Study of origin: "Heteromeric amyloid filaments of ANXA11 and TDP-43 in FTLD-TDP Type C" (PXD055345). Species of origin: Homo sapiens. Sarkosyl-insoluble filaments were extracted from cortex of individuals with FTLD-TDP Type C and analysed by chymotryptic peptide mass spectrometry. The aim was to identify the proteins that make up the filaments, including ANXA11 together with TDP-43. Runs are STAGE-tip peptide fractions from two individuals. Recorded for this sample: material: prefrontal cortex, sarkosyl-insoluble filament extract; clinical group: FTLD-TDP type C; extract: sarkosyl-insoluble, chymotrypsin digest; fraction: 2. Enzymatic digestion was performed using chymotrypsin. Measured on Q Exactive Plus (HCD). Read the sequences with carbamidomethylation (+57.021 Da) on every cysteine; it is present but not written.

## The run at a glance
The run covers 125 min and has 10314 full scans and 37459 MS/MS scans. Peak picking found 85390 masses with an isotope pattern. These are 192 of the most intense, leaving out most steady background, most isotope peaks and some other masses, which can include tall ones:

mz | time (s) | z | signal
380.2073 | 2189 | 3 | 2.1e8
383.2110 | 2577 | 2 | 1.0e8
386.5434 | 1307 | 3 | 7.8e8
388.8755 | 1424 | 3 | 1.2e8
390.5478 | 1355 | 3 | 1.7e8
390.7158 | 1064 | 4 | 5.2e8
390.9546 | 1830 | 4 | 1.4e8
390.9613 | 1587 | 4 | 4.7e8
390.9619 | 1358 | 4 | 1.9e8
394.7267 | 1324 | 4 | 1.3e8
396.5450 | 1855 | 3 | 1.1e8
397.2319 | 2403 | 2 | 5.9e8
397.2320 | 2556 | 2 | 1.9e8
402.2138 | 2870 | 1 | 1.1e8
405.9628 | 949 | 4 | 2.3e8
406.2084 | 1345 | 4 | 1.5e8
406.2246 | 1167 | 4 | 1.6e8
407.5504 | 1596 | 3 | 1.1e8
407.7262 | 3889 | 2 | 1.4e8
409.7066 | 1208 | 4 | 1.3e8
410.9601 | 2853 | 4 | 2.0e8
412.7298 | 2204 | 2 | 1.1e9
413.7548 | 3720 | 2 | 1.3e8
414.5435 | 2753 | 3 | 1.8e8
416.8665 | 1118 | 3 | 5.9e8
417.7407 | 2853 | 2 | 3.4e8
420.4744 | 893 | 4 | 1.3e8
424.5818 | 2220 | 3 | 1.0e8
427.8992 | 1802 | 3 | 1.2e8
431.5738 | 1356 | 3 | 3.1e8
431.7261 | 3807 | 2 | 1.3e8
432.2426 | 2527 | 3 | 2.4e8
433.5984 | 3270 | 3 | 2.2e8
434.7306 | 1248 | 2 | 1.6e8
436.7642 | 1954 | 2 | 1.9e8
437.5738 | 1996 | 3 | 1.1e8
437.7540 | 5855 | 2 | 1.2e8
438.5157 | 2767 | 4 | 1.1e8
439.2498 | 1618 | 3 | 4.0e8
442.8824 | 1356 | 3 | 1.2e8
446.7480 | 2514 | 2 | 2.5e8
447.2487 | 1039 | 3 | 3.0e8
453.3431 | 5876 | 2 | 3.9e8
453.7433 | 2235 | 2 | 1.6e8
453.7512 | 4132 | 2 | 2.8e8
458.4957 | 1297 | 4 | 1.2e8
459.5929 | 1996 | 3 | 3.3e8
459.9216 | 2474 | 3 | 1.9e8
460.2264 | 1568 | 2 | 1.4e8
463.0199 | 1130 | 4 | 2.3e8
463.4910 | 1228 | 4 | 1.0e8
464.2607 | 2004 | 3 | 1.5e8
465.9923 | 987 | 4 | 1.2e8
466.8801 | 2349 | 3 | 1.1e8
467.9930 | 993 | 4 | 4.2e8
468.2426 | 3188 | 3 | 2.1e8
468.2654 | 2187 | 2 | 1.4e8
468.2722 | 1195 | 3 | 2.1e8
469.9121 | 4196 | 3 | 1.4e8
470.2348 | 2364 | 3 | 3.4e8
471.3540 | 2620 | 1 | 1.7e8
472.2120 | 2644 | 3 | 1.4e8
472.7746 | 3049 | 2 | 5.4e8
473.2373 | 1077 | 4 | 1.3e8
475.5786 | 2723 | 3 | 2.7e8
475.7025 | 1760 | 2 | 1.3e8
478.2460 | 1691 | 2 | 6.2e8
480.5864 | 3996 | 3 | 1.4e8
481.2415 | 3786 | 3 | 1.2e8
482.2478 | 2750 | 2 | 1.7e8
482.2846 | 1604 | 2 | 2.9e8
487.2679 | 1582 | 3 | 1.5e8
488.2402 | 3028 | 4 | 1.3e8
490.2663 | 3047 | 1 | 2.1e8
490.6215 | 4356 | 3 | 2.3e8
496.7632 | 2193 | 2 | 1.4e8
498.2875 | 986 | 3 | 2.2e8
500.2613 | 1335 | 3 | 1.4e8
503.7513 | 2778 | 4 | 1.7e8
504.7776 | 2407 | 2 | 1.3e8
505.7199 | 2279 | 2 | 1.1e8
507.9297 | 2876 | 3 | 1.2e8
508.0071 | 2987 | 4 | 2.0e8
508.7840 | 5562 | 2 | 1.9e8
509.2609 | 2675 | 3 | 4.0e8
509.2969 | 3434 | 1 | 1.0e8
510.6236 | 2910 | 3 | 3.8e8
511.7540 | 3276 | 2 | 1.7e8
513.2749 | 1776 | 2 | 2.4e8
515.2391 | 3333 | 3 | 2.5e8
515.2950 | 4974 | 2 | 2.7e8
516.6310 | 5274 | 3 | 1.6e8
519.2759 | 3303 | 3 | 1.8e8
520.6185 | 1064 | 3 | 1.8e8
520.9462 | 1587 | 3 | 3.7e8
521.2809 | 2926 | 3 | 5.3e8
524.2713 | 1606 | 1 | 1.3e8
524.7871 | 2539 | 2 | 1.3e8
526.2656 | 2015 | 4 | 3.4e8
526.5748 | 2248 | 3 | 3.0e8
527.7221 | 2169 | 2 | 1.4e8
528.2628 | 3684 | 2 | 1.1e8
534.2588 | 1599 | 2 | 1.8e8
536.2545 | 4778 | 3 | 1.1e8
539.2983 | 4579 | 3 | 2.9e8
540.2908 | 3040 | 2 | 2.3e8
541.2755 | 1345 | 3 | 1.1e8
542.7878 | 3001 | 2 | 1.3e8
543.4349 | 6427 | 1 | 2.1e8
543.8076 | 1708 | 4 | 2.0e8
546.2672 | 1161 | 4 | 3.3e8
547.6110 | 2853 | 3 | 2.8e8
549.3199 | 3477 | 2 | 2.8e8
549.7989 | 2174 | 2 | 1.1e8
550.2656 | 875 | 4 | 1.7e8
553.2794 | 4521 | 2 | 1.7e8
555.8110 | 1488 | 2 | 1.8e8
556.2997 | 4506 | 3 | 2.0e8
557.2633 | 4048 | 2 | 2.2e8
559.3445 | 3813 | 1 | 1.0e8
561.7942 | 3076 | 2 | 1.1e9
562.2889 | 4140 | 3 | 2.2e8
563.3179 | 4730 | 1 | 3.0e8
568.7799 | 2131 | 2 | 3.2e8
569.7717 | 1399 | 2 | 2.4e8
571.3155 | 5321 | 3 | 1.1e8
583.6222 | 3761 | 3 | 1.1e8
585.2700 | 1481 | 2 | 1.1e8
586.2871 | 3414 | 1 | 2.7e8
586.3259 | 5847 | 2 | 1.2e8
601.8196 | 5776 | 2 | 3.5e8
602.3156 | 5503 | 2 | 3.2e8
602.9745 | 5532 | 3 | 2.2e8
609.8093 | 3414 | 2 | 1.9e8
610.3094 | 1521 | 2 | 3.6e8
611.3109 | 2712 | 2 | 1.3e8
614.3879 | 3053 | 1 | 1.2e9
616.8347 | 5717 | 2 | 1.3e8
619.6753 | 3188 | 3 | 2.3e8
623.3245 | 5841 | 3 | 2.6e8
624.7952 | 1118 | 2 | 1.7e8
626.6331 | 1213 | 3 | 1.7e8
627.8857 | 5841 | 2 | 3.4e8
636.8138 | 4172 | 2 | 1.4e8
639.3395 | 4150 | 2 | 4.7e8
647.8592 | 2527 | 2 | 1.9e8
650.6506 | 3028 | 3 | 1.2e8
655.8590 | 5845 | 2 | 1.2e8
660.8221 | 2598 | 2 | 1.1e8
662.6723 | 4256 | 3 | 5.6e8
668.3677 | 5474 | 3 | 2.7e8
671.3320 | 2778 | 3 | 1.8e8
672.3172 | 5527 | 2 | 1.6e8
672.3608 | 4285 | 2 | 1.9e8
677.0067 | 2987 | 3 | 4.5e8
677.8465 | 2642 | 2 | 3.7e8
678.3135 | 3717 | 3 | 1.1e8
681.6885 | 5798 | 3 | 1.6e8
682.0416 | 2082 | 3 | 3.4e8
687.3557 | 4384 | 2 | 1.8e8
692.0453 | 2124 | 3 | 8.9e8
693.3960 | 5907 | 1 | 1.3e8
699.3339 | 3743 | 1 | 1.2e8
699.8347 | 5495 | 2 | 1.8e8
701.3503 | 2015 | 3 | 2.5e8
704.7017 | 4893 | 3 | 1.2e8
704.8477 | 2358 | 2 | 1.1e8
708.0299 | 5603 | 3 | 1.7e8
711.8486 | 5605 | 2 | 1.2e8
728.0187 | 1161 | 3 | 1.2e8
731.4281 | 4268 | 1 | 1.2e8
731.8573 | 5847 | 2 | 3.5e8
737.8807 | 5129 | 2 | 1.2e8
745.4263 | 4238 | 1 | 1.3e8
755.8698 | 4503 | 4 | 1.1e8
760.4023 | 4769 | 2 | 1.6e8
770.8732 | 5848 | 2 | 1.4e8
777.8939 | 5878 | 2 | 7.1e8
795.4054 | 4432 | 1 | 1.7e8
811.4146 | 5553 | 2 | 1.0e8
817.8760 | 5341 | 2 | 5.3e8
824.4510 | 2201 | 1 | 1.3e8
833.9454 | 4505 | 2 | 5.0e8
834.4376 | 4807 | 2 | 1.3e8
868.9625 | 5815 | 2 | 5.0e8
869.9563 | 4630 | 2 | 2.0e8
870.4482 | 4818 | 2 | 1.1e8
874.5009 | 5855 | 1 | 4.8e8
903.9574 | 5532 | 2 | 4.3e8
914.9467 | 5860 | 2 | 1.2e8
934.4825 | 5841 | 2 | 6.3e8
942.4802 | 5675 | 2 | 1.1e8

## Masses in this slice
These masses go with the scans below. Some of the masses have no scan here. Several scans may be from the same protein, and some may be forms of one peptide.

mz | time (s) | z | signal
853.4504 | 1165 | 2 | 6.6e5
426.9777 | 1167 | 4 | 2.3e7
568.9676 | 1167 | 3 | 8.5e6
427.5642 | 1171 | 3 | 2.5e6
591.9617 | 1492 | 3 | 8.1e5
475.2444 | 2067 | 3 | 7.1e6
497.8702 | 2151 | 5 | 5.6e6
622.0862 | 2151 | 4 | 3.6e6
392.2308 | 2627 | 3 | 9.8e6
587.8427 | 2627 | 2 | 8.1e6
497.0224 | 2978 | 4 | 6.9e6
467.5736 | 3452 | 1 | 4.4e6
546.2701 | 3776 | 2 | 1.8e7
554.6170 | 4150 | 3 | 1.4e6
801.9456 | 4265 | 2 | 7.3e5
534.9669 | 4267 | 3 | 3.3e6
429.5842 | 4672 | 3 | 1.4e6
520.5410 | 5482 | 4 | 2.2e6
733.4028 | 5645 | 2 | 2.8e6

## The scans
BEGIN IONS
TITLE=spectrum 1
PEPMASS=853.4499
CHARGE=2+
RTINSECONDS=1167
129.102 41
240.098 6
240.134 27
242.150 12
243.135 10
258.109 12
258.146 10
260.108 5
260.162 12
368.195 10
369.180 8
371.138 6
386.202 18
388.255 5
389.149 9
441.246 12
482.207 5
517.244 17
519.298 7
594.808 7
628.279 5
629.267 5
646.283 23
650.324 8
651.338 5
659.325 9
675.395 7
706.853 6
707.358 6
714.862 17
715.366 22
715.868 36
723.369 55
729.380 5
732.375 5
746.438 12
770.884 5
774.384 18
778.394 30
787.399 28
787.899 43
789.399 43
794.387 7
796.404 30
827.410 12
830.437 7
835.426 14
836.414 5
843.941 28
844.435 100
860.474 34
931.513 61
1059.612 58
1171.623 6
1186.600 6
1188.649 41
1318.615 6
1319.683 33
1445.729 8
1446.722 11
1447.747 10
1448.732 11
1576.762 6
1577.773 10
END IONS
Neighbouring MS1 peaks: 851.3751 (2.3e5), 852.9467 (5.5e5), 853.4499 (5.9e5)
Putative peptide: KEQMEKANARMKQL with an M+1 precursor 0.99
Source protein: Myosin-10 (MYH10, P35580)
Peak labels:
y2: 260.162
y3: 388.255
y4: 519.298
y5: 675.395
y6: 746.438
y7: 860.474
y8: 931.513
y9: 1059.612
y10: 1188.649
y11: 1319.683
y12: 1447.747
b2: 258.146
b3: 386.202
b4: 517.244
b5: 646.283
b6: 774.384
b10: 1186.600
b11++: 659.325
b12: 1445.729
b12++: 723.369
b13++: 787.399
y2-H2O: 242.150
y2-NH3: 243.135
y10-NH3: 1171.623
y11-H2O++: 651.338
y12-H2O++: 715.366
y12-NH3++: 715.868
b2-H2O: 240.134
b3-H2O: 368.195
b3-NH3: 369.180
b5-H2O: 628.279
b5-NH3: 629.267
b7-H2O: 827.410
b11-H2O++: 650.324
b12-NH3++: 714.862
b13-H2O++: 778.394
precursor-H2O++: 843.941
precursor-NH3++: 844.435
internal EQ-H2O: 240.098
internal EQ: 258.109
internal QM: 260.108
internal EQM-H2O: 371.138
internal EQM: 389.149
b13++ isotope: 787.899
b12 isotope: 1446.722

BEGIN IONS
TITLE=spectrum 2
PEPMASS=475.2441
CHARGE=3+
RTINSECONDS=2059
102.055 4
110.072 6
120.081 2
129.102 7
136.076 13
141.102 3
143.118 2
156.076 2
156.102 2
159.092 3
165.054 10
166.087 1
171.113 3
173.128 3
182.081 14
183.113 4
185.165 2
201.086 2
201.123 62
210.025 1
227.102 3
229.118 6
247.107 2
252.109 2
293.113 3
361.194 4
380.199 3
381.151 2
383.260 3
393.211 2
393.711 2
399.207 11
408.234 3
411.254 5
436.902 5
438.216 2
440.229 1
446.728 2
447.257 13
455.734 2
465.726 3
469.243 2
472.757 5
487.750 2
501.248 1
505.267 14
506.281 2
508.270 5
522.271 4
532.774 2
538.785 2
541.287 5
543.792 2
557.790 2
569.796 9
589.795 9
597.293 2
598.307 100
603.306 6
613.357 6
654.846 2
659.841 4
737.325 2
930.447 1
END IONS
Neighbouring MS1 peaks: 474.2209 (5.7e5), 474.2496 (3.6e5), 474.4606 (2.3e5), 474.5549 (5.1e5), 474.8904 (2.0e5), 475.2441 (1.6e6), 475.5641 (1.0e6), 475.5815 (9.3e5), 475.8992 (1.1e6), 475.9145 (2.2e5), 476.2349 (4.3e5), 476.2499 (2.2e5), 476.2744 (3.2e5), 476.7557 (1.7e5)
Putative peptide: DLGGHEQARRVW 0.99
Source protein: Small COPII coat GTPase SAR1A (SAR1A, Q9NR31)
Peak labels:
y6++: 408.234
y7++: 472.757
y8++: 541.287
y9++: 569.796
y9+++: 380.199
y10++: 598.307
y10+++: 399.207
y11++: 654.846
y11+++: 436.902
b2: 229.118
b7: 737.325
y8-NH3++: 532.774
y10-NH3++: 589.795
a2: 201.123
precursor-H2O+++: 469.243
internal LG-CO: 143.118
internal LG: 171.113
internal GGH: 252.109
internal GGHE: 381.151
E immonium: 102.055
H immonium: 110.072
W immonium: 159.092

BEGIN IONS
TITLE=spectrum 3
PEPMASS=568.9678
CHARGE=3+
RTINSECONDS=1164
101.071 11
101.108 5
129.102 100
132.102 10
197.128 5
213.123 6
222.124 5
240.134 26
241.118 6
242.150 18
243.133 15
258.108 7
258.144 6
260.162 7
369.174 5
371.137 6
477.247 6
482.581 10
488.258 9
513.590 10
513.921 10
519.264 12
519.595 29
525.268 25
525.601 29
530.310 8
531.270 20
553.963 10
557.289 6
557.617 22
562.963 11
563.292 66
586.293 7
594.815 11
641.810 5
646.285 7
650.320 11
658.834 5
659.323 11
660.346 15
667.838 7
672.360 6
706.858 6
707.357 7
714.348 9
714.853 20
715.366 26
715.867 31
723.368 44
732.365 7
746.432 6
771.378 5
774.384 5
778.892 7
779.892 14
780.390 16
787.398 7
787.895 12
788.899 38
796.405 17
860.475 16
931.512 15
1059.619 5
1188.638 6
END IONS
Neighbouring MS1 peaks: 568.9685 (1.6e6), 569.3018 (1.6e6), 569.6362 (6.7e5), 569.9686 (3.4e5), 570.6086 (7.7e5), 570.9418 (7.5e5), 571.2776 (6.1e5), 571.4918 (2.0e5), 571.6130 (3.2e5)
Putative peptide: KEQMEKANARMKQL 0.99
Source protein: Myosin-10 (MYH10, P35580)
Peak labels:
y1: 132.102
y2: 260.162
y6: 746.432
y7: 860.475
y8: 931.512
y9: 1059.619
y9++: 530.310
y10: 1188.638
y11++: 660.346
y13++: 788.899
b2: 258.144
b5: 646.285
b6: 774.384
b11++: 659.323
b12++: 723.368
b13++: 787.398
y2-H2O: 242.150
y2-NH3: 243.133
y12-H2O++: 715.366
y12-NH3++: 715.867
y13-H2O++: 779.892
y13-NH3++: 780.390
b2-H2O: 240.134
b2-NH3: 241.118
b3-NH3: 369.174
b11-H2O++: 650.320
b12-NH3++: 714.853
b13-NH3++: 778.892
a1: 101.108
precursor-H2O+++: 562.963
precursor-NH3+++: 563.292
internal EQ: 258.108
Q immonium: 101.071
b13++ isotope: 787.895

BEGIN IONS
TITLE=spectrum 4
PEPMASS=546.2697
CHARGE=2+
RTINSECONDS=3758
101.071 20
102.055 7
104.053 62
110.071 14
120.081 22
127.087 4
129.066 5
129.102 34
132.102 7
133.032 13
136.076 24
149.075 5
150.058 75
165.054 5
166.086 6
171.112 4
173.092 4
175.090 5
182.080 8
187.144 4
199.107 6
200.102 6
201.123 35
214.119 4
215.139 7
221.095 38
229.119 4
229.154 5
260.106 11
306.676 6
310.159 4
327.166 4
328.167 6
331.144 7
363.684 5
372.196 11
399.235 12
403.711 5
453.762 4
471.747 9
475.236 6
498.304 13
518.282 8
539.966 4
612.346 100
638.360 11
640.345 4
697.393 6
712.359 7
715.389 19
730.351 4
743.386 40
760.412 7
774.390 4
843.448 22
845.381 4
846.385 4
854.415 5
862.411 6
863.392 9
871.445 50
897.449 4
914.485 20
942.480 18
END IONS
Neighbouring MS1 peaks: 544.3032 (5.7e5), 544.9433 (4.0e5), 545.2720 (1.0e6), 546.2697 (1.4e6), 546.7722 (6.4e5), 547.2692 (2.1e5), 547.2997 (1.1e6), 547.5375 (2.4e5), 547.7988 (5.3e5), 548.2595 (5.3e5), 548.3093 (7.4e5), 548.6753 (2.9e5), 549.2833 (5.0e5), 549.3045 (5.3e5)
Putative peptide: RLEVNMQAM 0.99
Source protein: Myosin-10 (MYH10, P35580)
Peak labels:
y1: 150.058
y2: 221.095
b3: 399.235
b4: 498.304
b5: 612.346
b5++: 306.676
b6: 743.386
b6++: 372.196
b7: 871.445
b8: 942.480
b8++: 471.747
y3-H2O: 331.144
b6-NH3++: 363.684
b7-NH3: 854.415
a6: 715.389
a7: 843.448
a8: 914.485
internal QA: 200.102
internal EV-CO: 201.123
internal VN: 214.119
internal EV: 229.119
internal MQ: 260.106
Q immonium: 101.071
E immonium: 102.055
M immonium: 104.053

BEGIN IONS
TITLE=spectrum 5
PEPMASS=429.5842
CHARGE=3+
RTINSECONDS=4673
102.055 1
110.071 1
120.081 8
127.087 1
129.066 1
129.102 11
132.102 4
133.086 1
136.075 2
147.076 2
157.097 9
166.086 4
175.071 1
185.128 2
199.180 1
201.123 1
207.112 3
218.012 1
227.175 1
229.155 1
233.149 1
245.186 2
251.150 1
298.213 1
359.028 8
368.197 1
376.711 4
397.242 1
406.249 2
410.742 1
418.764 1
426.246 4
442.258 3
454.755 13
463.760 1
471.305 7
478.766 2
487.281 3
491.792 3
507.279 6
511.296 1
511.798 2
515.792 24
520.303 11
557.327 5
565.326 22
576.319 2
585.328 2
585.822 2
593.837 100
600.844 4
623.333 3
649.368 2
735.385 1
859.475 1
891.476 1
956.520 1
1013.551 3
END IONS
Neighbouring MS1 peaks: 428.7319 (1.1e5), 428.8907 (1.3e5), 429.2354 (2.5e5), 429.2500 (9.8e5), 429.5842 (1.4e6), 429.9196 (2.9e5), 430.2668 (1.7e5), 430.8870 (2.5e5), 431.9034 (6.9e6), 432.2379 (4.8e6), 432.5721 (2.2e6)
Putative peptide: VGVGPARVRDLF with an M+1 precursor 0.99
Source protein: Mitochondrial inner membrane m-AAA protease component AFG3L2 (AFG3L2, Q9Y4W6)
Peak labels:
y1: 166.086
y5: 649.368
y8++: 487.281
y9++: 515.792
y10++: 565.326
y11++: 593.837
b2: 157.097
y7-NH3: 859.475
y8-NH3++: 478.766
y9-NH3: 1013.551
y9-NH3++: 507.279
y11-NH3++: 585.328
a2: 129.102
F immonium: 120.081

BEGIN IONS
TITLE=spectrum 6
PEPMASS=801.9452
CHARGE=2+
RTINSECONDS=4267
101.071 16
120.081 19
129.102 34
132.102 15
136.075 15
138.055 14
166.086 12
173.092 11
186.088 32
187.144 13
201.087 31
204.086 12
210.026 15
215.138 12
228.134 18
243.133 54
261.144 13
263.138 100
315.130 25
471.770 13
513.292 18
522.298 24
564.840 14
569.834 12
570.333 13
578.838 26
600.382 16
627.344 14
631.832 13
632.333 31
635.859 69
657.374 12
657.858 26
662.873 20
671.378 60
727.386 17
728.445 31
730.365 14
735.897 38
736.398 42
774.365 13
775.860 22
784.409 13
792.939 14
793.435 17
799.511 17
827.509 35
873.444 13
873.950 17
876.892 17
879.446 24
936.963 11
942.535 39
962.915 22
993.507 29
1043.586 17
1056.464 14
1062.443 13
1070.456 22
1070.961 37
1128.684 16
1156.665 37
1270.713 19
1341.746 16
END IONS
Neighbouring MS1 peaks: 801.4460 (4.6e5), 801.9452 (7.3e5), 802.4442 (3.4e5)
Putative peptide: RKTTLQVDTLNAEL with an M+1 precursor 0.99
Source protein: Myosin-10 (MYH10, P35580)
Peak labels:
y1: 132.102
y2: 261.144
b5: 600.382
b6: 728.445
b7: 827.509
b8: 942.535
b8++: 471.770
b9: 1043.586
b9++: 522.298
b10: 1156.665
b10++: 578.838
b11: 1270.713
b11++: 635.859
b12: 1341.746
b12++: 671.378
b13++: 735.897
y2-H2O: 243.133
b9-H2O++: 513.292
b10-H2O++: 569.834
b11-NH3++: 627.344
b13-NH3++: 727.386
a7: 799.511
precursor-NH3++: 792.939
internal AE-CO: 173.092
internal NA: 186.088
internal TL-CO: 187.144
internal AE: 201.087
internal TL: 215.138
internal QV: 228.134
internal NAE: 315.130
Q immonium: 101.071
b10-H2O++ isotope: 570.333
b13++ isotope: 736.398
precursor-NH3++ isotope: 793.435

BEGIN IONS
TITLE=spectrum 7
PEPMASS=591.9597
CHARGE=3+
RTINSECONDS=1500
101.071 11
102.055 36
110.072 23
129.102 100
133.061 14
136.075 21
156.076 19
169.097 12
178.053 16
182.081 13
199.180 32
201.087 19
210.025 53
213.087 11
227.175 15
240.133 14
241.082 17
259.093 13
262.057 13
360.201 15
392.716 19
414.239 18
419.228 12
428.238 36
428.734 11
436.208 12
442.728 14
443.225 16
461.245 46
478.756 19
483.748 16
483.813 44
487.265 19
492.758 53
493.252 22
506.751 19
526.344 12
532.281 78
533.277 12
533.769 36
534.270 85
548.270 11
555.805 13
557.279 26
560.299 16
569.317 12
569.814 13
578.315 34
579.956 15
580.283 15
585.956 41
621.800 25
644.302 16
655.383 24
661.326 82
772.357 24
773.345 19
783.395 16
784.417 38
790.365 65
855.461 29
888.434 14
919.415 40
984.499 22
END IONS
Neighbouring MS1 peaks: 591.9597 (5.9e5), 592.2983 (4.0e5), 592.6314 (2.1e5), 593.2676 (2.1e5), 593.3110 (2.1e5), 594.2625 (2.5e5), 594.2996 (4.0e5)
Putative peptide: KRQLEEAEEEATRAN 0.70 or KRQLEEAEEEASRAQ 0.25
Source protein: Myosin-10 (MYH10, P35580), if the peptide is right
Peak labels under the best match:
y1: 133.061
y3: 360.201
y4: 461.245
y5: 532.281
y6: 661.326
y7: 790.365
y8: 919.415
b4: 526.344
b5: 655.383
b6: 784.417
b6++: 392.716
b7: 855.461
b7++: 428.238
b8: 984.499
b8++: 492.758
b9++: 557.279
b10++: 621.800
y6-NH3: 644.302
y7-H2O: 772.357
y7-NH3: 773.345
b7-H2O++: 419.228
b8-H2O++: 483.748
b9-H2O++: 548.270
precursor-H2O+++: 585.956
internal EA: 201.087
internal EE-H2O: 241.082
internal EE: 259.093
Q immonium: 101.071
E immonium: 102.055

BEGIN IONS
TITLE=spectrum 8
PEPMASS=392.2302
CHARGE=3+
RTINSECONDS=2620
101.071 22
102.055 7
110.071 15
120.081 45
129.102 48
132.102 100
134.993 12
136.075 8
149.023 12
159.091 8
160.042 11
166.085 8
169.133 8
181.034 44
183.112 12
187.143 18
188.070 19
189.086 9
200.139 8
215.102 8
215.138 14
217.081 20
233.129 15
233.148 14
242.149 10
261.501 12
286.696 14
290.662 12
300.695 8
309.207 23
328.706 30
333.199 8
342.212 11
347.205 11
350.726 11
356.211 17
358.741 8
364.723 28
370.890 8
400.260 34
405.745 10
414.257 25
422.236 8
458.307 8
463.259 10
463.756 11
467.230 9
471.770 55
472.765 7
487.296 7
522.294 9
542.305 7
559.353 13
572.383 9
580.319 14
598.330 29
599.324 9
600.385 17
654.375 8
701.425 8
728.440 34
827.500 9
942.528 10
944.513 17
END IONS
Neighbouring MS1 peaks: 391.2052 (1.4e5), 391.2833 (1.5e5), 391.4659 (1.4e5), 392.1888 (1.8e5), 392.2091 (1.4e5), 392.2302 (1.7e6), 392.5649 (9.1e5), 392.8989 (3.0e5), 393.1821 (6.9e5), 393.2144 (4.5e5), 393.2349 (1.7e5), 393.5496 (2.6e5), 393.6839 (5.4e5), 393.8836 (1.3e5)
Putative peptide: RKTTLQVDTL 0.99
Source protein: Myosin-10 (MYH10, P35580)
Peak labels:
y1: 132.102
y2: 233.148
b4: 487.296
b5: 600.385
b5++: 300.695
b6: 728.440
b6++: 364.723
b7: 827.500
b7++: 414.257
b8: 942.528
b8++: 471.770
b9++: 522.294
y2-H2O: 215.138
b6-NH3++: 356.211
b7-NH3++: 405.745
b8-NH3++: 463.259
a5: 572.383
Q immonium: 101.071
b8-NH3++ isotope: 463.756

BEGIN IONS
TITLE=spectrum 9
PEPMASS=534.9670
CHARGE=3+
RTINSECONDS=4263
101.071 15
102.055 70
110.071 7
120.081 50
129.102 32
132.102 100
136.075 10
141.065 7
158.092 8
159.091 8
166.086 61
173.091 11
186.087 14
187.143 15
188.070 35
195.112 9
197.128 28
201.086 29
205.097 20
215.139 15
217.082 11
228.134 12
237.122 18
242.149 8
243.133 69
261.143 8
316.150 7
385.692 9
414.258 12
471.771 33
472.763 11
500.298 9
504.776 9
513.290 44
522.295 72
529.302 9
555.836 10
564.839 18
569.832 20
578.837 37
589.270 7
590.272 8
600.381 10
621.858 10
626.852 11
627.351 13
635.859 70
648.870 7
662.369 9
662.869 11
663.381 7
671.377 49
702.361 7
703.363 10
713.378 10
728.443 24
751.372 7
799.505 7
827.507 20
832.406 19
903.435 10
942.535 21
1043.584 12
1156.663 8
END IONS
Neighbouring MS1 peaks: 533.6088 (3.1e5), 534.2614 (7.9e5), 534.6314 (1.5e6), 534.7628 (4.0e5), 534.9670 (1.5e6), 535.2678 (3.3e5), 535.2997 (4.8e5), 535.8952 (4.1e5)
Putative peptide: RKTTLQVDTLNAEL with an M+1 precursor 0.99
Source protein: Myosin-10 (MYH10, P35580)
Peak labels:
y1: 132.102
y2: 261.143
b5: 600.381
b6: 728.443
b7: 827.507
b7++: 414.258
b8: 942.535
b8++: 471.771
b9: 1043.584
b9++: 522.295
b10: 1156.663
b10++: 578.837
b11++: 635.859
b12++: 671.377
y2-H2O: 243.133
b9-H2O++: 513.290
b10-H2O++: 569.832
b11-H2O++: 626.852
b11-NH3++: 627.351
b12-H2O++: 662.369
b12-NH3++: 662.869
internal NA-CO: 158.092
internal AE-CO: 173.091
internal NA: 186.087
internal TL-CO: 187.143
internal TL-H2O: 197.128
internal AE: 201.086
internal TL: 215.139
internal DT: 217.082
internal QV: 228.134
internal LQ: 242.149
internal VDT: 316.150
Q immonium: 101.071
E immonium: 102.055

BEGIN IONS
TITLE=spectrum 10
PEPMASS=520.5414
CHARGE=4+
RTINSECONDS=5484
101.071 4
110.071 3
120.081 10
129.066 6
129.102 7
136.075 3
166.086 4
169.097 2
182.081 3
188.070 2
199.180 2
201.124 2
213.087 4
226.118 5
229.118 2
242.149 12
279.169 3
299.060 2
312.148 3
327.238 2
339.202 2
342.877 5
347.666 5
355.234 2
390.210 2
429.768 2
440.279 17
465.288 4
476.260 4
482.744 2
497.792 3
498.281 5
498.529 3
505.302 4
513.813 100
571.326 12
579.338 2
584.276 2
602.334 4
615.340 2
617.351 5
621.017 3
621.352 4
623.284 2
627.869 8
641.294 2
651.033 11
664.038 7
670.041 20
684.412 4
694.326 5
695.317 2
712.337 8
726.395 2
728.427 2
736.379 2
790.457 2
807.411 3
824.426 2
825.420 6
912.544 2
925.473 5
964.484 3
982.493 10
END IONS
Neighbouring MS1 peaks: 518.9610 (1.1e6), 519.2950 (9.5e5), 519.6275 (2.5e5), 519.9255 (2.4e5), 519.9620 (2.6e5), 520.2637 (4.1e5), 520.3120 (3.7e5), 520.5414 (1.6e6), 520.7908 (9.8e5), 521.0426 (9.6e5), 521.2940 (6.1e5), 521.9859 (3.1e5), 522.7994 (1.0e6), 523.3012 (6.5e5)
Putative peptide: AGTNRPDILDPALLRPGRF 0.95
Source protein: Mitochondrial inner membrane m-AAA protease component AFG3L2 (AFG3L2, Q9Y4W6)
Peak labels:
y1: 166.086
y4: 476.260
y7++: 429.768
y8++: 465.288
y9++: 513.813
y9+++: 342.877
y10++: 571.326
y11++: 627.869
y12++: 684.412
y14++: 790.457
y15+++: 579.338
y16+++: 617.351
y17+++: 651.033
y18+++: 670.041
b2: 129.066
b7: 712.337
b8: 825.420
y5-NH3: 615.340
y8-NH3: 912.544
y9-NH3++: 505.302
b7-H2O: 694.326
b7-NH3: 695.317
b7-H2O++: 347.666
b8-H2O: 807.411
a2: 101.071
internal PA: 169.097
internal DI-CO: 201.124
internal PD: 213.087
internal DI: 229.118
F immonium: 120.081

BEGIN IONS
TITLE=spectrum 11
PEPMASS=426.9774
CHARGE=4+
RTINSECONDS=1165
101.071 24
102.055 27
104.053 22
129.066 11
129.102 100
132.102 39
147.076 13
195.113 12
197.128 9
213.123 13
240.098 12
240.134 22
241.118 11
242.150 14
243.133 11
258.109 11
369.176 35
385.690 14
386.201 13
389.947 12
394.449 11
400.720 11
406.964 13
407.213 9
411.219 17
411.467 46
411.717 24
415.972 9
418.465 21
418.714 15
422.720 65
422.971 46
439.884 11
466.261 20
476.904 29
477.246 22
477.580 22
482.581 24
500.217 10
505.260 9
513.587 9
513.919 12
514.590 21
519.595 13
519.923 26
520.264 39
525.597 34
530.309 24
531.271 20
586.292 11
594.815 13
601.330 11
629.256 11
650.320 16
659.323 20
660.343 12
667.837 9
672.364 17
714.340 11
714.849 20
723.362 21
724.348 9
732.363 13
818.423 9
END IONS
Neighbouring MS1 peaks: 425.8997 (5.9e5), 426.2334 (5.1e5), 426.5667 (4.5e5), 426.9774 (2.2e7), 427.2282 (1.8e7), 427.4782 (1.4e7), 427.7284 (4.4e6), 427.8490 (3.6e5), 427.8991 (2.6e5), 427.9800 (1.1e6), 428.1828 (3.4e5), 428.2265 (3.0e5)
Same neutral mass as scan 3, at another charge and at about the same time. Recurring here: that scan's b11++, b12++, y1, y9++ and y11++.
Putative peptide: KEQMEKANARMKQL 0.90
Source protein: Myosin-10 (MYH10, P35580)
Peak labels:
y1: 132.102
y8++: 466.261
y9++: 530.309
y11++: 660.343
b3: 386.201
b11++: 659.323
b11+++: 439.884
b12++: 723.362
b12+++: 482.581
y2-H2O: 242.150
y2-NH3: 243.133
b2-H2O: 240.134
b2-NH3: 241.118
b3-NH3: 369.176
b4-NH3: 500.217
b5-NH3: 629.256
b11-H2O++: 650.320
b12-NH3++: 714.849
precursor-NH3++++: 422.720
Q immonium: 101.071
E immonium: 102.055
M immonium: 104.053
precursor-NH3++++ isotope: 422.971

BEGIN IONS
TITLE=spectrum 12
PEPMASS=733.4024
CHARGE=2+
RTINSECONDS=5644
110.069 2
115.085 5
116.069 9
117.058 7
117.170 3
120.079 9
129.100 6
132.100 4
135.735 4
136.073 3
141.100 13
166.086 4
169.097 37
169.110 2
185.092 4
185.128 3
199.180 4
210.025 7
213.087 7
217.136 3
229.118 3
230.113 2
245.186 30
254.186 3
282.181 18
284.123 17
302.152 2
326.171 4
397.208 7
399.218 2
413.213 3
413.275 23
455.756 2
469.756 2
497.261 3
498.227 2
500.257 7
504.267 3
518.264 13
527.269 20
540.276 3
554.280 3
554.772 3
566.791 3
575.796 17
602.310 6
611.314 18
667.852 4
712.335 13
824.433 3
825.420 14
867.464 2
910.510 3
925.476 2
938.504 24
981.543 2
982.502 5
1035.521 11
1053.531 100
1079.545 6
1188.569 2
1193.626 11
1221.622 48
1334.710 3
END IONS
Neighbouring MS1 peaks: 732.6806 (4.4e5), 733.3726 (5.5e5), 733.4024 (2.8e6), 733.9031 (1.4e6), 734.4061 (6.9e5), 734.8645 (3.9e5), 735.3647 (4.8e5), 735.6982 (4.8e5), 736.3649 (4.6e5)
Putative peptide: AGTNRPDILDPALL 0.75 or GATNRPDIIDPAIL 0.25
Source protein: Mitochondrial inner membrane m-AAA protease component AFG3L2 (AFG3L2, Q9Y4W6), if the peptide is right
Peak labels under the best match:
y1: 132.100
y2: 245.186
y4: 413.275
b3: 230.113
b5: 500.257
b7: 712.335
b8: 825.420
b8++: 413.213
b9: 938.504
b9++: 469.756
b10: 1053.531
b10++: 527.269
b11++: 575.796
b12: 1221.622
b12++: 611.314
b13: 1334.710
b13++: 667.852
b10-H2O: 1035.521
b10-H2O++: 518.264
b11-H2O++: 566.791
b12-H2O++: 602.310
a9: 910.510
a12: 1193.626
internal PA: 169.097
internal PD-CO: 185.092
internal AL: 185.128
internal PD: 213.087
internal DI: 229.118
internal PAL: 282.181
internal DPA: 284.123
internal PDI: 326.171
internal LDPA: 397.208
internal PDILD: 554.280

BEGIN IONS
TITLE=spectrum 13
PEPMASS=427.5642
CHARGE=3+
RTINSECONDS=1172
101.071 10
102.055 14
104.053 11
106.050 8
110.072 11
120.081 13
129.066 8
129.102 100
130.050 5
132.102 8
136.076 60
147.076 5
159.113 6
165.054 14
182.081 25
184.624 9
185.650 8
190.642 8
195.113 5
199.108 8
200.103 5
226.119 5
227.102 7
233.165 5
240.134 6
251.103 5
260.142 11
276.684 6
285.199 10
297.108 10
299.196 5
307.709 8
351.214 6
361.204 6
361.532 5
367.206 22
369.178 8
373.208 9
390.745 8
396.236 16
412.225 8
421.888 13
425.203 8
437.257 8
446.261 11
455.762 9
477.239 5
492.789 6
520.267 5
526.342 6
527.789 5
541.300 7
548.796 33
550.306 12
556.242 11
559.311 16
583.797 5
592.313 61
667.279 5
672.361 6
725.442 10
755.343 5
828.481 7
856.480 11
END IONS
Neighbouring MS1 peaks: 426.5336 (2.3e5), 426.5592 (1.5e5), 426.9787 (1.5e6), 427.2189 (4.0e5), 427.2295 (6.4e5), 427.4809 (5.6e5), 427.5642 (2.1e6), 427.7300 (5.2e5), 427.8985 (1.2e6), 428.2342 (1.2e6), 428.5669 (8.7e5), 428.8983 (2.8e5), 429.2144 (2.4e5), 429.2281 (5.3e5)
Putative peptide: RKLQAQMKDY 0.98
Source protein: Myosin-10 (MYH10, P35580)
Peak labels:
y1: 182.081
y2: 297.108
y3: 425.203
y4: 556.242
y6: 755.343
b4: 526.342
b5++: 299.196
b6: 725.442
b7: 856.480
b8++: 492.789
b9++: 550.306
y5-NH3: 667.279
b3-H2O++: 190.642
b9-H2O++: 541.300
precursor-NH3+++: 421.888
Q immonium: 101.071
M immonium: 104.053
Y immonium: 136.076

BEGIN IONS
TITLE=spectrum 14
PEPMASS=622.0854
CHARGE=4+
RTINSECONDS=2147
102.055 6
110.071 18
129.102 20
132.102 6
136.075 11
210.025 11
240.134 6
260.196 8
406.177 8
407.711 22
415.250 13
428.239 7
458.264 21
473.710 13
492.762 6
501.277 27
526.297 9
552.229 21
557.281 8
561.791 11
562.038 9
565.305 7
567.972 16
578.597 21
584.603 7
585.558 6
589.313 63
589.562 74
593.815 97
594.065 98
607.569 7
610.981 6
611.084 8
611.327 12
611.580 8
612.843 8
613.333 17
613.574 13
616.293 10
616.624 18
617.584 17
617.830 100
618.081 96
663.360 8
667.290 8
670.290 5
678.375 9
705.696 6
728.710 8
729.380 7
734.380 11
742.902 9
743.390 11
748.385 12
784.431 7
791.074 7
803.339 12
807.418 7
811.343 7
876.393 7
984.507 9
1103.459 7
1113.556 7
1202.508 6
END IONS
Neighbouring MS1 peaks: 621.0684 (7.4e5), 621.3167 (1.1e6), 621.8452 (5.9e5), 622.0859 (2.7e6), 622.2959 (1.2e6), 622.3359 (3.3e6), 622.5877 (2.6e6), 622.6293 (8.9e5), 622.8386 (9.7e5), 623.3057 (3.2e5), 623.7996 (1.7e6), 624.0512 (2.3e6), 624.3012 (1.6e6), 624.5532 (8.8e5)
Putative peptide: KRQLEEAEEEATRANASRRKL 0.90
Source protein: Myosin-10 (MYH10, P35580)
Peak labels:
y1: 132.102
y2: 260.196
y11+++: 415.250
y12+++: 458.264
y13+++: 501.277
y15+++: 567.972
y16+++: 610.981
y19+++: 734.380
b6: 784.431
b7++: 428.239
b8: 984.507
b8++: 492.762
b9: 1113.556
b9++: 557.281
y12-NH3++: 678.375
y13-NH3++: 742.902
y14-NH3++: 807.418
precursor-H2O++++: 617.584
precursor-NH3++++: 617.830
E immonium: 102.055
precursor-NH3++++ isotope: 618.081

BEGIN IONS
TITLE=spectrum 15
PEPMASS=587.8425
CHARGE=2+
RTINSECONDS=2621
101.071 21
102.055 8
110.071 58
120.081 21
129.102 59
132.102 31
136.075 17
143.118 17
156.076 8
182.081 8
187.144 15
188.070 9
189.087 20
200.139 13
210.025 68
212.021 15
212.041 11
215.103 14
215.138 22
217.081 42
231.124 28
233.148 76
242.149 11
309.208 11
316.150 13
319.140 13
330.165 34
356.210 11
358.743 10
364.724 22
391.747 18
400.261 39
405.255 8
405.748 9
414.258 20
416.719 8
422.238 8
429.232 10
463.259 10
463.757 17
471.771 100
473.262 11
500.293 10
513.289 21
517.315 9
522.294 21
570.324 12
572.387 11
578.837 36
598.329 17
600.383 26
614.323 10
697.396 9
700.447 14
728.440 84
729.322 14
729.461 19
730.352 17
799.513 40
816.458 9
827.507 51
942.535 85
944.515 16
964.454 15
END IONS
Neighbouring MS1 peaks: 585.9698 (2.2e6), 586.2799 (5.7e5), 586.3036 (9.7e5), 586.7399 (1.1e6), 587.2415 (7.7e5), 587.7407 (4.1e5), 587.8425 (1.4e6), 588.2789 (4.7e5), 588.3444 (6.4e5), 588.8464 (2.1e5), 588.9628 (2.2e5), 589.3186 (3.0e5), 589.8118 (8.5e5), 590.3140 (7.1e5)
Same neutral mass as scan 8, in a different charge state and at about the same time. Recurring here: scan 8's b6++, b7, b7++, b8, b8++, b9++, y1 and y2.
Putative peptide: RKTTLQVDTL 0.99
Source protein: Myosin-10 (MYH10, P35580)
Peak labels:
y1: 132.102
y2: 233.148
b5: 600.383
b6: 728.440
b6++: 364.724
b7: 827.507
b7++: 414.258
b8: 942.535
b8++: 471.771
b9++: 522.294
y2-H2O: 215.138
y3-H2O: 330.165
y4-H2O: 429.232
b6-NH3++: 356.210
b7-H2O++: 405.255
b7-NH3++: 405.748
b8-NH3++: 463.259
b9-H2O++: 513.289
a5: 572.387
a6: 700.447
a7: 799.513
precursor-H2O++: 578.837
internal DT-CO: 189.087
internal VD: 215.103
internal DT: 217.081
internal LQ: 242.149
internal VDT: 316.150
Q immonium: 101.071

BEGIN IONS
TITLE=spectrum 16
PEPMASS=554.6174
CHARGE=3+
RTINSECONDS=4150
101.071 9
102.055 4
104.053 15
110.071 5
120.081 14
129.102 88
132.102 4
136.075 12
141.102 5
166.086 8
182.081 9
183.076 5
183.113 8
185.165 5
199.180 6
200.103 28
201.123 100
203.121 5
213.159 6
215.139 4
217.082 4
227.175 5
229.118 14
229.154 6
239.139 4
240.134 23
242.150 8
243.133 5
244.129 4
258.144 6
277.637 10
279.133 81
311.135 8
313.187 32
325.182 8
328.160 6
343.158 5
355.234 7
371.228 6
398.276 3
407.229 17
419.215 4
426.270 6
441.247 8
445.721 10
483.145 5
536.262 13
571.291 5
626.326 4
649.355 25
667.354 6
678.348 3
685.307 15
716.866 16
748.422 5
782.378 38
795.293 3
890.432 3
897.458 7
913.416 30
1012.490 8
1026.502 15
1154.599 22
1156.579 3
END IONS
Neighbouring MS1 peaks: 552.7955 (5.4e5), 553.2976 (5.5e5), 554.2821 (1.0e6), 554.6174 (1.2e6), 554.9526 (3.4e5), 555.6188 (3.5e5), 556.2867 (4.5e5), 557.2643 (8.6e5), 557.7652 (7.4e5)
Putative peptide: DLPRQGDMVLEKPY with an M+1 precursor 0.99
Source protein: Mitochondrial inner membrane m-AAA protease component AFG3L2 (AFG3L2, Q9Y4W6)
Peak labels:
y1: 182.081
y2: 279.133
y3: 407.229
y5: 649.355
y5++: 325.182
y6: 748.422
y12++: 716.866
b2: 229.118
b6: 667.354
b7: 782.378
b8: 913.416
b9: 1012.490
a2: 201.123
internal VL-CO: 185.165
internal VL: 213.159
internal LE-CO: 215.139
internal EK-H2O: 240.134
internal LE: 243.133
internal EK: 258.144
internal LEK: 371.228
internal PRQGDM: 685.307
Q immonium: 101.071
E immonium: 102.055
M immonium: 104.053
Y immonium: 136.075

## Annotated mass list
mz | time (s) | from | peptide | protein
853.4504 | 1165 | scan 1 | KEQMEKANARMKQL with an M+1 precursor | MYH10
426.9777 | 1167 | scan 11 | KEQMEKANARMKQL | MYH10
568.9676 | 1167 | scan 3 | KEQMEKANARMKQL | MYH10
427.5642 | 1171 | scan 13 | RKLQAQMKDY | MYH10
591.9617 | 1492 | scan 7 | KRQLEEAEEEATRAN (uncertain) | MYH10, if the peptide is right
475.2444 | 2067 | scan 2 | DLGGHEQARRVW | SAR1A
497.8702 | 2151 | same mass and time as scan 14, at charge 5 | KRQLEEAEEEATRANASRRKL | MYH10
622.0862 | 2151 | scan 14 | KRQLEEAEEEATRANASRRKL | MYH10
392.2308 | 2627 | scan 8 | RKTTLQVDTL | MYH10
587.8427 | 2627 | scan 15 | RKTTLQVDTL | MYH10
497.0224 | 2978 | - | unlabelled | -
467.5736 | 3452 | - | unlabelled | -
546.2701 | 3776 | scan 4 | RLEVNMQAM | MYH10
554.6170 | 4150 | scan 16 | DLPRQGDMVLEKPY with an M+1 precursor | AFG3L2
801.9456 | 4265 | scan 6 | RKTTLQVDTLNAEL with an M+1 precursor | MYH10
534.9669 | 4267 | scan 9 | RKTTLQVDTLNAEL with an M+1 precursor | MYH10
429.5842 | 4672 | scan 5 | VGVGPARVRDLF with an M+1 precursor | AFG3L2
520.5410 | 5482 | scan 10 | AGTNRPDILDPALLRPGRF | AFG3L2
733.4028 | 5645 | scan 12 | AGTNRPDILDPALL (uncertain) | AFG3L2, if the peptide is right

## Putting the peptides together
- Scans 1, 3, 4, 6, 8, 9, 11, 13, 14 and 15: 6 peptides of Myosin-10 (MYH10, P35580). These scans cover residues 1564-1572, 1648-1657, 1760-1773 and 1869-1903 of its 1976 residues. Scan 7 may belong here too.
- Scans 5, 10 and 16: 3 peptides of Mitochondrial inner membrane m-AAA protease component AFG3L2 (AFG3L2, Q9Y4W6). These scans cover residues 382-393, 451-469 and 676-689 of its 797 residues. Scan 12 may belong here too.